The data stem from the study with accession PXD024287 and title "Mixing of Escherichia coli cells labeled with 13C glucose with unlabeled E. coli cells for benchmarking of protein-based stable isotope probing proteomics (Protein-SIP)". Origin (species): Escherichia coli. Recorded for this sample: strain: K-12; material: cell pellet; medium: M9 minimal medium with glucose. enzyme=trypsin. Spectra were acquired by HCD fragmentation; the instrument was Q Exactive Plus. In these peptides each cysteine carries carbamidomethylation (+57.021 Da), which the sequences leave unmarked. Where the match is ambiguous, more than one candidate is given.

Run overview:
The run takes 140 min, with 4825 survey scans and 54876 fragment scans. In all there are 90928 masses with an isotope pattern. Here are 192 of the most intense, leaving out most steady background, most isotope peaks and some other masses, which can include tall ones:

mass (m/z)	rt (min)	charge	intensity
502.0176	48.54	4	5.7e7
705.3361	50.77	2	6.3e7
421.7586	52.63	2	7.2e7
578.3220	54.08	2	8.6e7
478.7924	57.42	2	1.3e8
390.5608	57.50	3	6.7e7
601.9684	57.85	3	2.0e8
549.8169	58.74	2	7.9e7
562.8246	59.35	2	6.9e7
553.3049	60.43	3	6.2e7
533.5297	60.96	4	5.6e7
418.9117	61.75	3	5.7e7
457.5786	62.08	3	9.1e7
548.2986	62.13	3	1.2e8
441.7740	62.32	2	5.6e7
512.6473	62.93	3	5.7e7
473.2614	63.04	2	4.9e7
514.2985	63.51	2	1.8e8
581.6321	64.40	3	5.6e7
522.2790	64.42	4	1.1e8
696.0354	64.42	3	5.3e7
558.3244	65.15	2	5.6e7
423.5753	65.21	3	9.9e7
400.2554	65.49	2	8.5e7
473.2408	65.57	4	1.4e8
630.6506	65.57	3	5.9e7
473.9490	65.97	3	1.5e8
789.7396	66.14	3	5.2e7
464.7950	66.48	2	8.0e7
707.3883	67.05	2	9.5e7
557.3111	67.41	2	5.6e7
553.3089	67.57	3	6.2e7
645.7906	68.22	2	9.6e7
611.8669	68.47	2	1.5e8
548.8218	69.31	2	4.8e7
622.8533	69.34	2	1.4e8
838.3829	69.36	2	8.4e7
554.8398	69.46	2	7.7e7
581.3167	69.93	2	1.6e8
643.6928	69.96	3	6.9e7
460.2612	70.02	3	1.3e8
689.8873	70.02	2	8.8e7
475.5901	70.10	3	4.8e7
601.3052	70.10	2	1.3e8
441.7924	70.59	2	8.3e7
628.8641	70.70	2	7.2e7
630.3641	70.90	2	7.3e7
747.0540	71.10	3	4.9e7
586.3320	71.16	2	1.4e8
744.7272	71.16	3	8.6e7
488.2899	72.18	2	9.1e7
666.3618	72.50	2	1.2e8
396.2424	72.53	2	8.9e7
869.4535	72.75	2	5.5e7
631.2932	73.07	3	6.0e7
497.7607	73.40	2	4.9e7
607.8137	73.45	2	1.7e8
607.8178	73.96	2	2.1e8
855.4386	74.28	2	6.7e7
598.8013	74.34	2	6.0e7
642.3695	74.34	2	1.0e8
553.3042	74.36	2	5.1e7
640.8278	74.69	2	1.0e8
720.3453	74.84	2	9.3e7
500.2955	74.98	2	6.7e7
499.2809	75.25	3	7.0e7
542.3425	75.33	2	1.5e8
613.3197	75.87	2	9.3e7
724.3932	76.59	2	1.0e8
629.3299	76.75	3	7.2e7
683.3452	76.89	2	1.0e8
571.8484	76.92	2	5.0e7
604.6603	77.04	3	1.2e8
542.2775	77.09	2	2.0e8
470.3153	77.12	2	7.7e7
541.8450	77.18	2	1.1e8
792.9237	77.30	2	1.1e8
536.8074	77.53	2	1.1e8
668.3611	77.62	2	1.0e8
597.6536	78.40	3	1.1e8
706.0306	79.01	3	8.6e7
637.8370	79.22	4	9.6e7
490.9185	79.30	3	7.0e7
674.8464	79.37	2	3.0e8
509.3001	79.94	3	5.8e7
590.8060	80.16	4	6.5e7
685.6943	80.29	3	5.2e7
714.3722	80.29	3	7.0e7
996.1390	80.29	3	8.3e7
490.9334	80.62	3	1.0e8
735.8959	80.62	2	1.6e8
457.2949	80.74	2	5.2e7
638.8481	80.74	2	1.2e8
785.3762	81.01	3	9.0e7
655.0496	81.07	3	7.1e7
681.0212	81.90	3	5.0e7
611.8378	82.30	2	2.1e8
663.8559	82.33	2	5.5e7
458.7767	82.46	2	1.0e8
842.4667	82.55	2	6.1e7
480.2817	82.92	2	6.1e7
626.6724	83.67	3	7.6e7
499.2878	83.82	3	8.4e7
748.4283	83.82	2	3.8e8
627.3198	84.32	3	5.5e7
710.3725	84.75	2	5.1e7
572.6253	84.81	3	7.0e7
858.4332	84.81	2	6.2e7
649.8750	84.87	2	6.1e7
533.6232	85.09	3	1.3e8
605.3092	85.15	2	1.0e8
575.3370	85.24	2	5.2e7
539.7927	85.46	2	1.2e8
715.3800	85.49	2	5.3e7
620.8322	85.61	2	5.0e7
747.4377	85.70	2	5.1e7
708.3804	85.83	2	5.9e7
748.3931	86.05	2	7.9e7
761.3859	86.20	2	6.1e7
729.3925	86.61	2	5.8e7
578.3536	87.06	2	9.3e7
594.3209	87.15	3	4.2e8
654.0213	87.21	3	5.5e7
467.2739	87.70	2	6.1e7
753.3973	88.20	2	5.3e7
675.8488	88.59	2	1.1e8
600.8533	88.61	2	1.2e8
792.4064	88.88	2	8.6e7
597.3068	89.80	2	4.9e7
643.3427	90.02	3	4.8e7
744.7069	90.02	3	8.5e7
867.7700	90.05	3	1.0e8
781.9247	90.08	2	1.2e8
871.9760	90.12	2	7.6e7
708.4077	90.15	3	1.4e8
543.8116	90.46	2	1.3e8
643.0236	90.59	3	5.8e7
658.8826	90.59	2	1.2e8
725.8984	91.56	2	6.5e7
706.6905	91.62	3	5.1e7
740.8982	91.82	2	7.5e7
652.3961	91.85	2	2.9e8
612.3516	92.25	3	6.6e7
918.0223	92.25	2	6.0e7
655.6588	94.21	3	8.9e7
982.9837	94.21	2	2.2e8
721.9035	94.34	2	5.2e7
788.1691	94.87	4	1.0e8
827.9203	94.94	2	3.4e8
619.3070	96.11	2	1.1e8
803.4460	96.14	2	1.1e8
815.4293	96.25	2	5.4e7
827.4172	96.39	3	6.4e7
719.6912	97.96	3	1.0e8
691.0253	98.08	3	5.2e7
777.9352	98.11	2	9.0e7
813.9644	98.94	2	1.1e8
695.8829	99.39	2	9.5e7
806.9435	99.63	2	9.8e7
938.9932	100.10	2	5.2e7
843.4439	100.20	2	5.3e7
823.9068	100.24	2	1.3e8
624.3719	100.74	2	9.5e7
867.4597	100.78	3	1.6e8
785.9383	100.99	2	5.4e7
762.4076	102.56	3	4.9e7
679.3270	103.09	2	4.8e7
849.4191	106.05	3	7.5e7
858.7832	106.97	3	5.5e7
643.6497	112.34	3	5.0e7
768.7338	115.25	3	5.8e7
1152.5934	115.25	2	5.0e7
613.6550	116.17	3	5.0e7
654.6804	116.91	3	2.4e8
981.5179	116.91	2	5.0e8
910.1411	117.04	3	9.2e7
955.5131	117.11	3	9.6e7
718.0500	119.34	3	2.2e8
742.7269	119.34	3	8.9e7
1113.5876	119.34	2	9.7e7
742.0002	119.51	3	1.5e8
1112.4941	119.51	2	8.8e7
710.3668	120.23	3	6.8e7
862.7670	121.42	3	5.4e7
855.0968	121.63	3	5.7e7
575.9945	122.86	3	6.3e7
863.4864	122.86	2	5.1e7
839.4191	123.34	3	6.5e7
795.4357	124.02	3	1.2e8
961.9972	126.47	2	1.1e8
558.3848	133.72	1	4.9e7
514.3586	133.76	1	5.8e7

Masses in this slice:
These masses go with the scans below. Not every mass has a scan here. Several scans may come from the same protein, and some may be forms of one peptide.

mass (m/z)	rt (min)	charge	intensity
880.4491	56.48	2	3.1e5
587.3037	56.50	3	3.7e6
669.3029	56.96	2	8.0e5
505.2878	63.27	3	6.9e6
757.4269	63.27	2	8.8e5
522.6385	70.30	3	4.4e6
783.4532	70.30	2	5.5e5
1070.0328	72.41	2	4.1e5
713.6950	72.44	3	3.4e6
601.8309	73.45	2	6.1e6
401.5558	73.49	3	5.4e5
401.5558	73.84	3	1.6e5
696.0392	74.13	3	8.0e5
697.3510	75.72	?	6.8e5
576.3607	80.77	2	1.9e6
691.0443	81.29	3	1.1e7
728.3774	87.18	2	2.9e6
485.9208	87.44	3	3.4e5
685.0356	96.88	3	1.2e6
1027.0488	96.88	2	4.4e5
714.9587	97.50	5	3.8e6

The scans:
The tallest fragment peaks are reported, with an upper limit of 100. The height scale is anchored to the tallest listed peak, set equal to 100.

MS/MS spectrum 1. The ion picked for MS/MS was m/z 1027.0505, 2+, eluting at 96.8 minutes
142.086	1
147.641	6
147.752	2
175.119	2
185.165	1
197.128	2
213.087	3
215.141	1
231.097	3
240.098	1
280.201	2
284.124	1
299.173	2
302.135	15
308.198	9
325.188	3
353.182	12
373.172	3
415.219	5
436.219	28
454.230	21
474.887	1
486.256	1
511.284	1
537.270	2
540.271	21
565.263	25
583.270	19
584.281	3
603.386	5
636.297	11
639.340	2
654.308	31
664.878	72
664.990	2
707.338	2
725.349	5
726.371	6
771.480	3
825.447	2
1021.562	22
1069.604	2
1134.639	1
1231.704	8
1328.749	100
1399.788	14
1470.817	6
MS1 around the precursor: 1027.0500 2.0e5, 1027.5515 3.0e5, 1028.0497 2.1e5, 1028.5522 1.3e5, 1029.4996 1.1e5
Fragment matches: 175.119 is y1, 197.128 is internal PV, 213.087 is internal TE-H2O, 215.141 is internal LT, 231.097 is internal TE, 240.098 is b2, 284.124 is internal TEA-H2O, 302.135 is internal TEA, 308.198 is internal PPL, 325.188 is a3, 353.182 is b3, 373.172 is internal TEAA, 415.219 is internal LTEA, 436.219 is b4-H2O, 454.230 is b4, 511.284 is y9++, 540.271 is y4, 565.263 is b5-H2O, 583.270 is b5, 603.386 is internal PPLPVV, 636.297 is b6-H2O, 639.340 is y5, 654.308 is b6, 664.878 is y12++, 707.338 is b7-H2O, 725.349 is b7, 726.371 is y6, 825.447 is y7, 1021.562 is y9, 1134.639 is y10, 1231.704 is y11, 1328.749 is y12, 1399.788 is y13, 1470.817 is y14
First choice: (pyro)-QQLTEAAPPLPVVSVPHMR (99%)
From: Anthranilate synthase component 1 (trpE, P00895)

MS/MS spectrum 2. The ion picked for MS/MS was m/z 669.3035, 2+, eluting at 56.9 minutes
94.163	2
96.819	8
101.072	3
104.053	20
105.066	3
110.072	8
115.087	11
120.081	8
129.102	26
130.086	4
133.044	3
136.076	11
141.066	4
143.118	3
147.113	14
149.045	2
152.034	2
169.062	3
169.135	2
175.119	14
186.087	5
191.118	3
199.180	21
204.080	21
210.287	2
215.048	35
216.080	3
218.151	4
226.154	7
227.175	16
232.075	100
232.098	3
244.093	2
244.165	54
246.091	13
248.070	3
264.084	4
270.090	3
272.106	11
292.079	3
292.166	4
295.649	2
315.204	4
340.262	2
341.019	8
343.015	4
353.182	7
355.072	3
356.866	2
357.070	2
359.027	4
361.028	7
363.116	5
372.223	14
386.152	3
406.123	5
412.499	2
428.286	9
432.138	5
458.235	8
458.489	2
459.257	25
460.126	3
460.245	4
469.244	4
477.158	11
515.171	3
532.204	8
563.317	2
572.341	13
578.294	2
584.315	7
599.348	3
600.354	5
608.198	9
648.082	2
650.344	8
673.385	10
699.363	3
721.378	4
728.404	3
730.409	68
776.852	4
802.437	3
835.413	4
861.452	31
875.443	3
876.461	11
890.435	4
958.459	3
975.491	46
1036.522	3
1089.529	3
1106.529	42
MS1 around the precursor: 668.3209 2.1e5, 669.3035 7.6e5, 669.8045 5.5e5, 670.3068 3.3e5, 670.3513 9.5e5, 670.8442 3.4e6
Fragment matches: 104.053 is imm. M, 129.102 is y1-H2O, 130.086 is y1-NH3, 133.044 is imm. C(cam), 147.113 is y1, 204.080 is a2, 226.154 is y2-H2O, 232.075 is b2, 244.165 is y2, 246.091 is internal MN, 264.084 is internal CM-CO, 292.079 is internal CM, 315.204 is y3, 363.116 is b3, 372.223 is y4, 406.123 is internal CMN, 459.257 is y5, 460.126 is b4-NH3, 477.158 is b4, 572.341 is y6, 608.198 is b5, 673.385 is y7, 730.409 is y8, 861.452 is y9, 958.459 is y10-NH3, 975.491 is y10, 1106.529 is y11
First choice: ACMNMGTLSGAPK (99%)
From: Anthranilate synthase component 1 (trpE, P00895)

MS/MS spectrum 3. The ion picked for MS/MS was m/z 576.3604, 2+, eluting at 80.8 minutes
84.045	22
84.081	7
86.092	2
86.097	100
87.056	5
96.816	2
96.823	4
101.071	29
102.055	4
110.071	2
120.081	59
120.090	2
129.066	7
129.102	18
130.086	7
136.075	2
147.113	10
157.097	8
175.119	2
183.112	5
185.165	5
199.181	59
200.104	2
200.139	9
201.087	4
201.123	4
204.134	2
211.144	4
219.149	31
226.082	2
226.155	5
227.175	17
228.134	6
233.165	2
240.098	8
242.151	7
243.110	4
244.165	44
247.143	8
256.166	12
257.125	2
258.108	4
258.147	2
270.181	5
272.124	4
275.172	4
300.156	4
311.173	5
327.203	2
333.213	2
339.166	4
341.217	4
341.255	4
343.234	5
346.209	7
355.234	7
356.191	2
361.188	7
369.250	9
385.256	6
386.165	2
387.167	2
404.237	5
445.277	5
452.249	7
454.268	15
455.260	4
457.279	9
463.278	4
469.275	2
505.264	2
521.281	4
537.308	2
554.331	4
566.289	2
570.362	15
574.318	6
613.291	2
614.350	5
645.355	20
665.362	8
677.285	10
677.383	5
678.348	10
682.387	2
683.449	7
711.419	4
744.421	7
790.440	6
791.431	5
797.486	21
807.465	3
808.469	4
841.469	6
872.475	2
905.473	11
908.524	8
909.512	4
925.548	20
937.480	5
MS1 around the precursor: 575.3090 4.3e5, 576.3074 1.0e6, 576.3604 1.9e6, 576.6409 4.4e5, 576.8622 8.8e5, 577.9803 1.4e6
Fragment matches: 84.045 is imm. Q-NH3, 84.081 is imm. K-NH3, 86.097 is imm. L/I, 87.056 is imm. N, 101.071 is imm. Q, 129.102 is y1-H2O, 130.086 is y1-NH3, 147.113 is y1, 199.181 is a2, 226.155 is y2-H2O, 227.175 is b2, 244.165 is y2, 311.173 is internal NVP, 327.203 is internal LNV, 341.217 is internal NLL, 343.234 is y3, 355.234 is b3, 356.191 is internal LQN, 452.249 is b4-NH3, 455.260 is internal NLLN, 457.279 is y4, 463.278 is y8++, 469.275 is b4, 570.362 is y5, 683.449 is y6, 797.486 is y7, 908.524 is y8-NH3, 925.548 is y8
First choice: LLQNLLNVPK (99%)
From: Anthranilate synthase component 1 (trpE, P00895)
Another precursor seems to contribute: FVNILM(ox)VDGK (2+), giving 204.134 is y2, 247.143 is b2, 361.188 is b3, 678.348 is y6, 791.431 is y7, 905.473 is y8

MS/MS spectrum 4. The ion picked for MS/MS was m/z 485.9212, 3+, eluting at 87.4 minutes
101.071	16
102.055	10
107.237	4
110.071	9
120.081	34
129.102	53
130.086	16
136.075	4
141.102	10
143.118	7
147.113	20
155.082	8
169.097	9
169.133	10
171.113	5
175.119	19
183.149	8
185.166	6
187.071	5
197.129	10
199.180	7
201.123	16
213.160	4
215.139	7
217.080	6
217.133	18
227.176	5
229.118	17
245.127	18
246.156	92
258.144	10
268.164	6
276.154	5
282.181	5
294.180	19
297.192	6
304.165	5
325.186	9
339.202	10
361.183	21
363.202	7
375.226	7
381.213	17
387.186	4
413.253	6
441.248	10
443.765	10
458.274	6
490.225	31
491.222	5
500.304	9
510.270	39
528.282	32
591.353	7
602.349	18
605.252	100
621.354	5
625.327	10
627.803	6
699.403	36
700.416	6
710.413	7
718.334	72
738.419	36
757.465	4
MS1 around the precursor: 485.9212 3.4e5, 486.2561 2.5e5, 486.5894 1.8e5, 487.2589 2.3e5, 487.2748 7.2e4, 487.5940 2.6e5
Fragment matches: 102.055 is imm. E, 120.081 is imm. F, 169.133 is internal PV-CO, 175.119 is y1, 187.071 is internal DA, 197.129 is internal PV, 199.180 is internal LL-CO, 201.123 is internal LD-CO, 217.133 is a2, 227.176 is internal LL, 229.118 is internal LD, 245.127 is b2, 246.156 is y2, 294.180 is internal PPV, 361.183 is y3, 381.213 is internal PPVS, 413.253 is a4, 441.248 is b4, 490.225 is y4, 510.270 is b5-H2O, 528.282 is b5, 591.353 is internal PPVSPL, 605.252 is y5, 625.327 is b6, 718.334 is y6, 738.419 is b7
First choice: FPPVSPLLDEDAR (99%)
From: Anthranilate synthase component 1 (trpE, P00895)

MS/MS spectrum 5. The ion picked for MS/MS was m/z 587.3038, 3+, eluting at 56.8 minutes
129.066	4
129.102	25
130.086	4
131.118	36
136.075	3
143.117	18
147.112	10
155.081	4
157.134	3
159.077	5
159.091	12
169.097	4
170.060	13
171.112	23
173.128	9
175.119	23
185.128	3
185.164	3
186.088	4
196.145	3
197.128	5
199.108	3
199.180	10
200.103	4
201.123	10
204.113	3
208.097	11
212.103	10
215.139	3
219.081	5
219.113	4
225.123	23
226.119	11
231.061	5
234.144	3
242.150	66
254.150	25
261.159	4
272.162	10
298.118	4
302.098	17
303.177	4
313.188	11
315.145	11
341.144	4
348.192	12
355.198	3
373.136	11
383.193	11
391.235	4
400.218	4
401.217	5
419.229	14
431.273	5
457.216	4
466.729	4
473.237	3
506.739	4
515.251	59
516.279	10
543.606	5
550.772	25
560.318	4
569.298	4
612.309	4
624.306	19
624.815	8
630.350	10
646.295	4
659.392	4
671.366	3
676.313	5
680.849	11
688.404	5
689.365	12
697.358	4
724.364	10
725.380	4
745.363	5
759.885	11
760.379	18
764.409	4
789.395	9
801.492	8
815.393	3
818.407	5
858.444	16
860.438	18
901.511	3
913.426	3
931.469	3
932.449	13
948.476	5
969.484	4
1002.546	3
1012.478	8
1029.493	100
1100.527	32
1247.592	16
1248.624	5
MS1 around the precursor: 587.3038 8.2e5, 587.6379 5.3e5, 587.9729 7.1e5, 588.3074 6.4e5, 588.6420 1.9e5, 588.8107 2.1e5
Fragment matches: 159.077 is internal AS, 169.097 is internal AP, 173.128 is internal SL-CO, 175.119 is y1, 200.103 is internal QA, 201.123 is internal SL, 212.103 is internal PN, 219.113 is internal FA, 225.123 is b2-NH3, 242.150 is b2, 254.150 is internal ASL-H2O, 261.159 is internal LF, 272.162 is internal ASL, 303.177 is y2, 313.188 is b3, 341.144 is internal PNE, 348.192 is internal SLF, 373.136 is internal NEE, 383.193 is b4-NH3, 400.218 is b4, 419.229 is internal ASLF, 431.273 is y3, 466.729 is y7++, 506.739 is y8-NH3++, 515.251 is y8++, 550.772 is y9++, 560.318 is y4, 624.306 is y10++, 680.849 is y11++, 689.365 is y5, 724.364 is y12++, 759.885 is y13++, 815.393 is y14-NH3++, 818.407 is y6, 932.449 is y7, 1012.478 is y8-NH3, 1029.493 is y8, 1100.527 is y9, 1247.592 is y10
First choice: IQASLFAPNEEEKQR (99%)
From: Anthranilate synthase component 1 (trpE, P00895)

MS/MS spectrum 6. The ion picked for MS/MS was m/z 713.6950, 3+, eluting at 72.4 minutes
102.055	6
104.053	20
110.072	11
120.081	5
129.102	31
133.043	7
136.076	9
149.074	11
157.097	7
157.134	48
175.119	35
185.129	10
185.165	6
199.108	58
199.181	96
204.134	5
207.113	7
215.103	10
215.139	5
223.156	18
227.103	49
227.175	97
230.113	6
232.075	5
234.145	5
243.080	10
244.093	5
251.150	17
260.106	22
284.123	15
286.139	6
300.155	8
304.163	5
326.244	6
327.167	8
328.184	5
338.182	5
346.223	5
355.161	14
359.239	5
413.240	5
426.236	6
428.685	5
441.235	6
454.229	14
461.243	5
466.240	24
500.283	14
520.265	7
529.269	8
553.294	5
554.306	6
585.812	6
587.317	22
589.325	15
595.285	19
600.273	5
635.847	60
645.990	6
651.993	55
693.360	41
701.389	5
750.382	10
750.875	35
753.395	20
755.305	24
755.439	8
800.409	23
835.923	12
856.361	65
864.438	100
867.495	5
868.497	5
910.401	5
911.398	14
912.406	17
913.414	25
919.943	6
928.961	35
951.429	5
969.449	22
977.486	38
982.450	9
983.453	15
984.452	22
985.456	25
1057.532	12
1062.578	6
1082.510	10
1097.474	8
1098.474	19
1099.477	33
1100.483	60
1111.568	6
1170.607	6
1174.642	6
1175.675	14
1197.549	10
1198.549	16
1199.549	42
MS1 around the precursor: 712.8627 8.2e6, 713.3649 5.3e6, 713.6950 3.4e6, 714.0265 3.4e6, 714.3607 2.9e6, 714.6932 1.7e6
Fragment matches: 102.055 is imm. E, 104.053 is imm. M, 133.043 is imm. C(cam), 136.076 is imm. Y, 175.119 is y1, 243.080 is b2-NH3, 260.106 is b2, 300.155 is b5-H2O++, 338.182 is y2, 428.685 is y7++, 466.240 is y4, 520.265 is b9-H2O++, 529.269 is b9++, 585.812 is b10++, 595.285 is y5, 755.305 is y6, 856.361 is y7, 951.429 is y8-H2O, 969.449 is y8, 1057.532 is b9, 1170.607 is b10
First choice: MQTQKPTLELLTCEGAYR (90%)
From: Anthranilate synthase component 1 (trpE, P00895)

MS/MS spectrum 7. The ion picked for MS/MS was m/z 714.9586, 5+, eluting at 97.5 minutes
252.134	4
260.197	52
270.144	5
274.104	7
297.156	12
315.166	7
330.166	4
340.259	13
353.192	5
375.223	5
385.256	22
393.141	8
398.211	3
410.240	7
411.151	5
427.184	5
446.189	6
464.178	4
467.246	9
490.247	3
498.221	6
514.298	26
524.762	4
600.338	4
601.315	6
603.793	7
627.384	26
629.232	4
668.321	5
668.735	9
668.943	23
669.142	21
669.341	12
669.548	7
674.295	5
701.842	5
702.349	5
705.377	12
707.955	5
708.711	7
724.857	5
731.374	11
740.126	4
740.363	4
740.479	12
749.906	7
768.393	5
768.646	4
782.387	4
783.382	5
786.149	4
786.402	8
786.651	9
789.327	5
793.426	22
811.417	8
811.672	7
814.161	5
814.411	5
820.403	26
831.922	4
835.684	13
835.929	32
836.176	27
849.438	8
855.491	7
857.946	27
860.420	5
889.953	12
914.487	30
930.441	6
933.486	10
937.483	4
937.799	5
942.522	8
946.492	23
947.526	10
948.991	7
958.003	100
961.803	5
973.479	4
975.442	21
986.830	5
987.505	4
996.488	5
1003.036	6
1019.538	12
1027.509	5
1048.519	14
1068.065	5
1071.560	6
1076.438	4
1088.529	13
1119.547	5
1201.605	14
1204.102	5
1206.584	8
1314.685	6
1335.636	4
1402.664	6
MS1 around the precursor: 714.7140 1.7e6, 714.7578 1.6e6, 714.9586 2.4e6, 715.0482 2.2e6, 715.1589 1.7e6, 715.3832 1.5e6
Fragment matches: 260.197 is y2, 353.192 is y6++, 375.223 is y3, 411.151 is b4-NH3, 467.246 is y8++, 490.247 is y4, 524.762 is y9++, 600.338 is y5-H2O, 601.315 is y5-NH3, 603.793 is y11++, 668.321 is y12++, 705.377 is y6, 724.857 is y13++, 820.403 is y7, 933.486 is y8, 937.483 is y25+++, 1048.519 is y9, 1119.547 is y10, 1206.584 is y11, 1335.636 is y12
First choice: DNPTALFHQLCGDRPATLLLESADIDSKDDLK isolated at M+2 (80%) or DN(deam)PTALFHQLCGDRPATLLLESADIDSKDDLK isolated at M+1 (5%)
From: Anthranilate synthase component 1 (trpE, P00895)

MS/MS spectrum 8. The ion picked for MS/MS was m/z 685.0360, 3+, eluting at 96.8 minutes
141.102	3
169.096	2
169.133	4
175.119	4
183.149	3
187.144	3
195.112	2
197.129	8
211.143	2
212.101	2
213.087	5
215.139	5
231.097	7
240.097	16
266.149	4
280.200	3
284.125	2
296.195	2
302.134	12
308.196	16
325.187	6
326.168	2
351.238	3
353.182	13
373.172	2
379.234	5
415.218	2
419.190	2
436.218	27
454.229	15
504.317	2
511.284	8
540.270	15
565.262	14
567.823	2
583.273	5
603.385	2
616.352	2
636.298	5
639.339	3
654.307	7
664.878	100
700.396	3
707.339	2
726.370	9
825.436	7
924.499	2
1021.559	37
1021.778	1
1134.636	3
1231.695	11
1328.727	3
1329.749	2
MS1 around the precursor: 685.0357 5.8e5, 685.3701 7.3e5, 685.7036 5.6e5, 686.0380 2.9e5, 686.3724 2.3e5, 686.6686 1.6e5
The same neutral mass as scan 1, in a different charge state and at about the same time. The peaks in common include scan 1's y5, y6, y7, y9, y9++, y10, y11 and y12++.
Fragment matches: 141.102 is internal AP-CO, 169.096 is internal AP, 169.133 is internal PV-CO, 175.119 is y1, 183.149 is internal PL-CO, 187.144 is internal LT-CO, 195.112 is internal PP, 197.129 is internal PV, 211.143 is internal PL, 212.101 is a2, 213.087 is internal TE-H2O, 215.139 is internal LT, 231.097 is internal TE, 240.097 is b2, 266.149 is internal APP, 284.125 is internal TEA-H2O, 296.195 is internal PVV, 302.134 is internal TEA, 308.196 is internal PPL, 325.187 is a3, 353.182 is b3, 373.172 is internal TEAA, 379.234 is internal APPL, 415.218 is internal LTEA, 436.218 is b4-H2O, 454.229 is b4, 504.317 is internal PPLPV, 511.284 is y9++, 540.270 is y4, 565.262 is b5-H2O, 567.823 is y10++, 583.273 is b5, 603.385 is internal PPLPVV, 616.352 is y11++, 636.298 is b6-H2O, 639.339 is y5, 654.307 is b6, 664.878 is y12++, 700.396 is y13++, 707.339 is b7-H2O, 726.370 is y6, 825.436 is y7, 924.499 is y8, 1021.559 is y9, 1134.636 is y10, 1231.695 is y11
First choice: (pyro)-QQLTEAAPPLPVVSVPHMR (99%)
From: Anthranilate synthase component 1 (trpE, P00895)

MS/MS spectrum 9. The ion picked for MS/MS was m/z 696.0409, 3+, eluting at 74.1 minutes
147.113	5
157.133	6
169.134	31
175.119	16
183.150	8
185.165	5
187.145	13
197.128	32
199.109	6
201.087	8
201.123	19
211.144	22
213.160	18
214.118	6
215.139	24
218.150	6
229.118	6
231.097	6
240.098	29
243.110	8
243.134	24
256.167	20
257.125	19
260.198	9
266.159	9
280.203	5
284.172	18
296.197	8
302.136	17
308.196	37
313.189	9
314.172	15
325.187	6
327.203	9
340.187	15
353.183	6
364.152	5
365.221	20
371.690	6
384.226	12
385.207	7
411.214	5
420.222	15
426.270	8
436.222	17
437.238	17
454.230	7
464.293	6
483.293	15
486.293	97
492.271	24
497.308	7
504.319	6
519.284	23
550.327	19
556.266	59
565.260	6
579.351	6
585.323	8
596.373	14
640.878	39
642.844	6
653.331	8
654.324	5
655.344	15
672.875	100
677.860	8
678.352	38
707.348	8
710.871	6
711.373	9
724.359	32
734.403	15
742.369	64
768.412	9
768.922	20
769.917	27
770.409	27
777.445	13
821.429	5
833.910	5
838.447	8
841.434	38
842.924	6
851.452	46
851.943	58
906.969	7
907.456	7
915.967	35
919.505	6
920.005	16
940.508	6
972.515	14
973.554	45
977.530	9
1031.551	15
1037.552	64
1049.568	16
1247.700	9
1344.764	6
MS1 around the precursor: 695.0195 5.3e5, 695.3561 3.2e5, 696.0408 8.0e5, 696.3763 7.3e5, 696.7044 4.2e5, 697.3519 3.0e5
Fragment matches: 175.119 is y1, 240.098 is b2-NH3, 257.125 is b2, 296.197 is internal PVV, 302.136 is internal TEA, 308.196 is internal PPL, 353.183 is b3-NH3, 371.690 is y6++, 454.230 is b4-NH3, 492.271 is y4-CH4SO, 504.319 is internal PPLPV, 519.284 is y9++, 556.266 is y4, 579.351 is internal PVVSVP, 640.878 is y12-CH4SO++, 653.331 is b6-H2O, 655.344 is y5, 672.875 is y12++, 724.359 is b7-H2O, 742.369 is b7, 821.429 is b8-H2O, 841.434 is y7, 940.508 is y8, 973.554 is y9-CH4SO, 1031.551 is b10-H2O, 1037.552 is y9, 1049.568 is b10, 1247.700 is y11, 1344.764 is b13
First choice: QQLTEAAPPLPVVSVPHM(ox)R (99%)
From: Anthranilate synthase component 1 (trpE, P00895)

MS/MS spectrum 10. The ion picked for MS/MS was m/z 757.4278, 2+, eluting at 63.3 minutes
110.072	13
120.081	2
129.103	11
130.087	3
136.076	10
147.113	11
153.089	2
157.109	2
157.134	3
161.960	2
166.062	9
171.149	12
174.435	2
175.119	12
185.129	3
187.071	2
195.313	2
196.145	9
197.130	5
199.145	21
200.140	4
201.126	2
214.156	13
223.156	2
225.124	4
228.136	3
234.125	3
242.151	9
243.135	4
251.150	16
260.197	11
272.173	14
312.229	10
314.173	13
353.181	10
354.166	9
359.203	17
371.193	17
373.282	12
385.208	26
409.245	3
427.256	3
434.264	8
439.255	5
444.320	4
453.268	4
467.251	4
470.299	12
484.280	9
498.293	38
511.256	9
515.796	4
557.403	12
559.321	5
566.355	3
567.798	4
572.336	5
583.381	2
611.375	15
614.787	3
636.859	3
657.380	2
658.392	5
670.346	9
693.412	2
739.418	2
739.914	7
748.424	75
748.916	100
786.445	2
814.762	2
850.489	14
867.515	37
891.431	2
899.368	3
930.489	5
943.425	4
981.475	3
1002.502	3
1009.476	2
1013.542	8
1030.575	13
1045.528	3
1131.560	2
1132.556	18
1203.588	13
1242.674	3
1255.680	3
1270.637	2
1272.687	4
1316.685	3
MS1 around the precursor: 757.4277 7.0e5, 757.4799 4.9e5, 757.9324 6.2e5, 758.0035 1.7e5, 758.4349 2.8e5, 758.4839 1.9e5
Fragment matches: 136.076 is imm. Y, 157.109 is y1-H2O, 157.134 is internal IA-CO, 175.119 is y1, 185.129 is internal IA, 214.156 is a2, 225.124 is b2-NH3, 242.151 is b2, 243.135 is internal IE, 272.173 is y2, 353.181 is b3-H2O, 354.166 is b3-NH3, 371.193 is b3, 434.264 is y8++, 467.251 is b4-NH3, 484.280 is b4, 515.796 is y9++, 572.336 is y10++, 636.859 is y11++, 657.380 is y6, 693.412 is y12++, 748.424 is parent-H2O++, 748.916 is parent-NH3++, 850.489 is y8-NH3, 867.515 is y8, 1013.542 is y9-NH3, 1030.575 is y9, 1242.674 is b11, 1255.680 is y11-NH3
First choice: QIEIYPIAGTRPR (99%)
From: Anthranilate synthase component 1 (trpE, P00895)

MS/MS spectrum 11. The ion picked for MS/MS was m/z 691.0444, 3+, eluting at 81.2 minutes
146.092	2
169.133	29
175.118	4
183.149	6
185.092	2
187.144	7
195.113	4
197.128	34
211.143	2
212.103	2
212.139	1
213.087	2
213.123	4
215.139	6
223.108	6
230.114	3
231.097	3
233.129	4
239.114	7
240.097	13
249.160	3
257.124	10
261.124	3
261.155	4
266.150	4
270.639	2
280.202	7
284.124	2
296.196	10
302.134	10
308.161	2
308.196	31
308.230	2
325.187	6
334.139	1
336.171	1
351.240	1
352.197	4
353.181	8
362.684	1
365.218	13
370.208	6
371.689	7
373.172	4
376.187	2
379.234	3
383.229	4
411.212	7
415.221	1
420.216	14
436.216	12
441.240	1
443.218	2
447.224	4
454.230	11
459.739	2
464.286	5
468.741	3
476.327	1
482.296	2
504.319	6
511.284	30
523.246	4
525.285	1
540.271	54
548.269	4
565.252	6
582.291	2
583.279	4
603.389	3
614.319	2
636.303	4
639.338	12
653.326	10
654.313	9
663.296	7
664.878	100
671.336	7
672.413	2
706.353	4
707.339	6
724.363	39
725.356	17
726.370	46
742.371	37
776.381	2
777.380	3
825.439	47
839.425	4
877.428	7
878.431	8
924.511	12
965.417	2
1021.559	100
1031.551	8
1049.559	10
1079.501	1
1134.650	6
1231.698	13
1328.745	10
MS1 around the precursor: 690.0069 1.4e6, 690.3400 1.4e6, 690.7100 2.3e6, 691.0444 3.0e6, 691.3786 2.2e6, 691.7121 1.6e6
Fragment matches: 169.133 is internal PV-CO, 175.118 is y1, 183.149 is internal PL-CO, 187.144 is internal LT-CO, 195.113 is internal PP, 197.128 is internal PV, 211.143 is internal PL, 213.087 is internal TE-H2O, 215.139 is internal LT, 231.097 is internal TE, 239.114 is b2-H2O, 240.097 is b2-NH3, 257.124 is b2, 266.150 is internal APP, 270.639 is y4++, 284.124 is internal TEA-H2O, 296.196 is internal PVV, 302.134 is internal TEA, 308.196 is internal PPL, 352.197 is b3-H2O, 353.181 is b3-NH3, 370.208 is b3, 373.172 is internal TEAA, 379.234 is internal APPL, 383.229 is internal PVVS, 415.221 is internal LTEA, 443.218 is y3, 454.230 is b4-NH3, 482.296 is internal PVVSV, 504.319 is internal PPLPV, 511.284 is y9++, 523.246 is y4-NH3, 540.271 is y4, 582.291 is b5-H2O, 603.389 is internal PPLPVV, 639.338 is y5, 653.326 is b6-H2O, 654.313 is b6-NH3, 664.878 is y12++, 671.336 is b6, 724.363 is b7-H2O, 726.370 is y6, 742.371 is b7, 825.439 is y7, 839.425 is b8, 924.511 is y8, 1021.559 is y9, 1031.551 is b10-H2O, 1049.559 is b10, 1134.650 is y10, 1231.698 is y11, 1328.745 is y12
First choice: QQLTEAAPPLPVVSVPHMR isolated at M+1 (99%)
From: Anthranilate synthase component 1 (trpE, P00895)

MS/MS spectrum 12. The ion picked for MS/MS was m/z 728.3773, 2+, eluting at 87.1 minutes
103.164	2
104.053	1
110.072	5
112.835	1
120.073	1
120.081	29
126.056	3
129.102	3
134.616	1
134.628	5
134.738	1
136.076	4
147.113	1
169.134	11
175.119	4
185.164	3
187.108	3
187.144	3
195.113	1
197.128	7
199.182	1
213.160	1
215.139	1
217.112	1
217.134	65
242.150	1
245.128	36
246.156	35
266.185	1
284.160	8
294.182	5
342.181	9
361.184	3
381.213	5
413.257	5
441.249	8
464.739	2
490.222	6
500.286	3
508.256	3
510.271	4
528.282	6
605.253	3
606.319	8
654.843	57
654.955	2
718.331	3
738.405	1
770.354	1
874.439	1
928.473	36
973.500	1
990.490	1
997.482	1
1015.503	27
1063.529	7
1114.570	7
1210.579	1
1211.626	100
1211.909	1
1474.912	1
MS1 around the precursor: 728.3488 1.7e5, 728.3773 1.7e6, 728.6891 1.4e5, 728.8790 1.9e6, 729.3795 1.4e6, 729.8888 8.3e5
The same neutral mass as scan 4, in a different charge state and at about the same time. Recurring here: scan 4's b4, b5, y1, y2, y3, y4, y5 and y6.
Fragment matches: 120.081 is imm. F, 169.134 is internal PV-CO, 175.119 is y1, 187.108 is internal VS, 195.113 is internal PP, 197.128 is internal PV, 217.134 is a2, 245.128 is b2, 246.156 is y2, 284.160 is internal PVS, 294.182 is internal PPV, 342.181 is b3, 361.184 is y3, 381.213 is internal PPVS, 413.257 is a4, 441.249 is b4, 464.739 is y8++, 490.222 is y4, 500.286 is a5, 508.256 is y9++, 510.271 is b5-H2O, 528.282 is b5, 605.253 is y5, 606.319 is y11++, 654.843 is y12++, 718.331 is y6, 928.473 is y8, 1015.503 is y9, 1114.570 is y10, 1211.626 is y11
First choice: FPPVSPLLDEDAR (99%)
From: Anthranilate synthase component 1 (trpE, P00895)

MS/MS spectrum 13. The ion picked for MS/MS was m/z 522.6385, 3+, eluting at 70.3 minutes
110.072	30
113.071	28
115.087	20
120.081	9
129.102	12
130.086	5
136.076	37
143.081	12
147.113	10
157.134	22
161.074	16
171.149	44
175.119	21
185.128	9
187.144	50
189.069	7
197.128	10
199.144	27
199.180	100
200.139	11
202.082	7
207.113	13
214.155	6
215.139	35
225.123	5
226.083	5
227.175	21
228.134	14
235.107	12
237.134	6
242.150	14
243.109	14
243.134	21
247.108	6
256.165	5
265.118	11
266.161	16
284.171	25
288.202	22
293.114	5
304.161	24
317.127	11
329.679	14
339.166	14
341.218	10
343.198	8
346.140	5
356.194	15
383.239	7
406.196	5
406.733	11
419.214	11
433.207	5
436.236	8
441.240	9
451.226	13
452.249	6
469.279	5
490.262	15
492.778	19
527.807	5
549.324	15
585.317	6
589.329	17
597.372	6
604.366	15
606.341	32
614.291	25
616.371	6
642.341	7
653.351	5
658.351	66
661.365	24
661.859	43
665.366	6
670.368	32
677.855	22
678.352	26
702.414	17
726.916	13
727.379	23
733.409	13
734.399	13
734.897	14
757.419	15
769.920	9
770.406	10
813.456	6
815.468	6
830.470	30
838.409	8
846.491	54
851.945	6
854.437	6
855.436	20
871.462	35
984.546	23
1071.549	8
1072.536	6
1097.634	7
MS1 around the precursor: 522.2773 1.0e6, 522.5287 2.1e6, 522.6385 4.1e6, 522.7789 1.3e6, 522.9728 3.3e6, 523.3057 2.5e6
Against scan 3, this peptide measures about 414.19 Da heavier. Shared peaks include that scan's b2 and b4. Moved by the same mass: that scan's y2 to 658.351 (y5 here), y3 to 757.419 (y6 here), y4 to 871.462 (y7 here), y5 to 984.546 (y8 here), y6 to 1097.634 (y9 here).
Fragment matches: 175.119 is y1, 199.180 is a2, 227.175 is b2, 304.161 is y2, 329.679 is y5++, 341.218 is internal NLL, 356.194 is internal LQN, 433.207 is y3, 436.236 is y7++, 452.249 is b4-NH3, 469.279 is b4, 492.778 is y8++, 549.324 is y9++, 606.341 is y10++, 658.351 is y5, 661.365 is y11-H2O++, 661.859 is y11-NH3++, 670.368 is y11++, 726.916 is y12++, 757.419 is y6, 854.437 is y7-NH3, 871.462 is y7, 984.546 is y8, 1097.634 is y9
First choice: LLQNLLNVPKEER (99%)
From: Anthranilate synthase component 1 (trpE, P00895)
Another precursor seems to contribute: TIQLVSDLR (2+), giving 215.139 is b2, 288.202 is y2, 343.198 is b3, 490.262 is y4, 589.329 is y5, 702.414 is y6, 830.470 is y7

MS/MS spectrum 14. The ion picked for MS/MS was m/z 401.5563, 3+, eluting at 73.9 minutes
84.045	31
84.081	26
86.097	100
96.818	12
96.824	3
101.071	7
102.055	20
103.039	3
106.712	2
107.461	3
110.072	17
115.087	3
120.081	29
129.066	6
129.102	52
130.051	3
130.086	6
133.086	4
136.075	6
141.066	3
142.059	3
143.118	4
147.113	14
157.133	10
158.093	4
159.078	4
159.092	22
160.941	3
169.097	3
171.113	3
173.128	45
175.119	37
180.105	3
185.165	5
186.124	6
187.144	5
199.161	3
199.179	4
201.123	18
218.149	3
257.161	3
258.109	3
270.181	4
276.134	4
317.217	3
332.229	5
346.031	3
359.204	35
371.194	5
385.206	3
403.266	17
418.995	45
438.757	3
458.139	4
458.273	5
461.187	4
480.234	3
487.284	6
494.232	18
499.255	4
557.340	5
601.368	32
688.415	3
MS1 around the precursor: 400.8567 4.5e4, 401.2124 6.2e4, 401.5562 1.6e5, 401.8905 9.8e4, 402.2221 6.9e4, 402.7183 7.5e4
Fragment matches: 84.045 is imm. E-H2O, 86.097 is imm. L/I, 101.071 is a2, 102.055 is imm. E, 120.081 is imm. F, 129.066 is b2, 158.093 is y1-NH3, 175.119 is y1, 180.105 is y3++, 258.109 is b3, 359.204 is y3, 371.194 is b4, 458.273 is y4, 557.340 is y5
First choice: AGEIFQVVPSR (99%)
From: Anthranilate synthase component 1 (trpE, P00895)

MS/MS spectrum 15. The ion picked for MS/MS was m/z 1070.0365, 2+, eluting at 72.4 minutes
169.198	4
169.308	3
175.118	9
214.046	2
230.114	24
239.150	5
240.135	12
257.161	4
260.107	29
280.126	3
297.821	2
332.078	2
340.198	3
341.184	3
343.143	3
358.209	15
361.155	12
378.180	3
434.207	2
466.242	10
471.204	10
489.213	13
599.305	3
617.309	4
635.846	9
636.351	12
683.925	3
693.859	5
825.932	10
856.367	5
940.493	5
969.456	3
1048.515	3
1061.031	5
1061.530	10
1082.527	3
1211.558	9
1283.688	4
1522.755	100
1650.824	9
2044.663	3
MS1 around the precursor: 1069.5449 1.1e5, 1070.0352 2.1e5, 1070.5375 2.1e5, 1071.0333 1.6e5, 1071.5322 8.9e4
The same neutral mass as scan 6, in a different charge state and at about the same time. Shared peaks include that scan's b2, y1, y4, y7 and y8.
Fragment matches: 175.118 is y1, 230.114 is internal QT, 257.161 is internal QK, 260.107 is b2, 340.198 is internal TQK-H2O, 343.143 is b3-H2O, 358.209 is internal TQK, 361.155 is b3, 466.242 is y4, 471.204 is b4-H2O, 489.213 is b4, 599.305 is b5-H2O, 617.309 is b5, 825.932 is y14++, 856.367 is y7, 940.493 is y16++, 969.456 is y8, 1061.031 is parent-H2O++, 1061.530 is parent-NH3++, 1082.527 is y9, 1211.558 is y10, 1283.688 is b11, 1522.755 is y13, 1650.824 is y14
First choice: MQTQKPTLELLTCEGAYR (99%)
From: Anthranilate synthase component 1 (trpE, P00895)

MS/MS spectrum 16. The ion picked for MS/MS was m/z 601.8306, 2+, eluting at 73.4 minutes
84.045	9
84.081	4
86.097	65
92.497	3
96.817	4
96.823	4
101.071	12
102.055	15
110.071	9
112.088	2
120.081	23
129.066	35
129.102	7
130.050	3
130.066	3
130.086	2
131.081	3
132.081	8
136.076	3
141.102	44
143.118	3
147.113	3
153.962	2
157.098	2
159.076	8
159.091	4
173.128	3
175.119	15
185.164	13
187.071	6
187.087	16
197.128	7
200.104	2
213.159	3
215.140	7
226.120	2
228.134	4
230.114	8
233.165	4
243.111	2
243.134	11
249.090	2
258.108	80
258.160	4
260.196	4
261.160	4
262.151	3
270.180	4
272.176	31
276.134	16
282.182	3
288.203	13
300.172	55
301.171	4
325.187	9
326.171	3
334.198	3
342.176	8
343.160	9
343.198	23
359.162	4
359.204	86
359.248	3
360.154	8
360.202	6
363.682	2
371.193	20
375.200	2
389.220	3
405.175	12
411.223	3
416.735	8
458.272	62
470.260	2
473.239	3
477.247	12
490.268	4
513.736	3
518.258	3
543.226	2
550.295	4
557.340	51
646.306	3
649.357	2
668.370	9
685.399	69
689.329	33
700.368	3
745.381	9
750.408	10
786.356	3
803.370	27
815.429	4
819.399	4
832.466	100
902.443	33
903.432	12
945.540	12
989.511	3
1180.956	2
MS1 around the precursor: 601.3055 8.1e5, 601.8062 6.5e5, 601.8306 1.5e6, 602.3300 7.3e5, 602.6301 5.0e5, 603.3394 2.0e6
Same neutral mass as scan 14, at another charge and at about the same time. The peaks in common include scan 14's b2, b3, b4, y1, y3, y4 and y5.
Fragment matches: 84.045 is imm. E-H2O, 86.097 is imm. L/I, 101.071 is a2, 102.055 is imm. E, 112.088 is imm. R-NH3, 120.081 is imm. F, 129.066 is b2, 159.076 is internal GE-CO, 175.119 is y1, 187.071 is internal GE, 197.128 is internal VP, 215.140 is internal EI-CO, 228.134 is internal QV, 230.114 is a3, 233.165 is internal IF-CO, 243.134 is internal EI, 258.108 is b3, 261.160 is internal IF, 262.151 is y2, 276.134 is internal FQ, 334.198 is y6-H2O++, 342.176 is y3-NH3, 343.198 is a4, 359.204 is y3, 371.193 is b4, 375.200 is internal FQV, 389.220 is internal IFQ, 416.735 is y7++, 458.272 is y4, 490.268 is a5, 518.258 is b5, 557.340 is y5, 668.370 is y6-NH3, 685.399 is y6, 745.381 is b7, 832.466 is y7
First choice: AGEIFQVVPSR (99%)
From: Anthranilate synthase component 1 (trpE, P00895)
Another precursor seems to contribute: LWVNPDCGLK (2+), giving 147.113 is y1, 260.196 is y2, 300.172 is b2, 477.247 is y4, 689.329 is y6, 803.370 is y7, 902.443 is y8

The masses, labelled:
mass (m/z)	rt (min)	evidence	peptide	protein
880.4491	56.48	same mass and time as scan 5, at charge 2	IQASLFAPNEEEKQR	trpE
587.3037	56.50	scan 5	IQASLFAPNEEEKQR	trpE
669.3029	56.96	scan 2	ACMNMGTLSGAPK	trpE
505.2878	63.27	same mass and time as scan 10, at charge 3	QIEIYPIAGTRPR	trpE
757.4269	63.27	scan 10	QIEIYPIAGTRPR	trpE
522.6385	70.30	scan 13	LLQNLLNVPKEER	trpE
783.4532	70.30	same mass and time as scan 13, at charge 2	LLQNLLNVPKEER	trpE
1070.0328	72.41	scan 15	MQTQKPTLELLTCEGAYR	trpE
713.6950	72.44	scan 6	MQTQKPTLELLTCEGAYR	trpE
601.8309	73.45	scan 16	AGEIFQVVPSR	trpE
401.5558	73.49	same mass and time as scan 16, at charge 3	AGEIFQVVPSR	trpE
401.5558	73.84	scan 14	AGEIFQVVPSR	trpE
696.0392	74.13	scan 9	QQLTEAAPPLPVVSVPHM(ox)R	trpE
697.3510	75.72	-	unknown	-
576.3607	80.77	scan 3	LLQNLLNVPK	trpE
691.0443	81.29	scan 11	QQLTEAAPPLPVVSVPHMR isolated at M+1	trpE
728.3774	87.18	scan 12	FPPVSPLLDEDAR	trpE
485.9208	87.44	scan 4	FPPVSPLLDEDAR	trpE
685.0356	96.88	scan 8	(pyro)-QQLTEAAPPLPVVSVPHMR	trpE
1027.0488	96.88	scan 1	(pyro)-QQLTEAAPPLPVVSVPHMR	trpE
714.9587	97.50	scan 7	DNPTALFHQLCGDRPATLLLESADIDSKDDLK isolated at M+2 (uncertain)	trpE

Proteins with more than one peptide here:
- Scans 1, 2, 3, 4, 5, 6, 7, 8, 9, 10, 11, 12, 13, 14, 15 and 16: 10 peptides of Anthranilate synthase component 1 (trpE, P00895). These scans cover residues 1-50, 105-117, 129-141, 193-207, 217-235, 258-268, 320-332 and 419-431 of its 520 residues.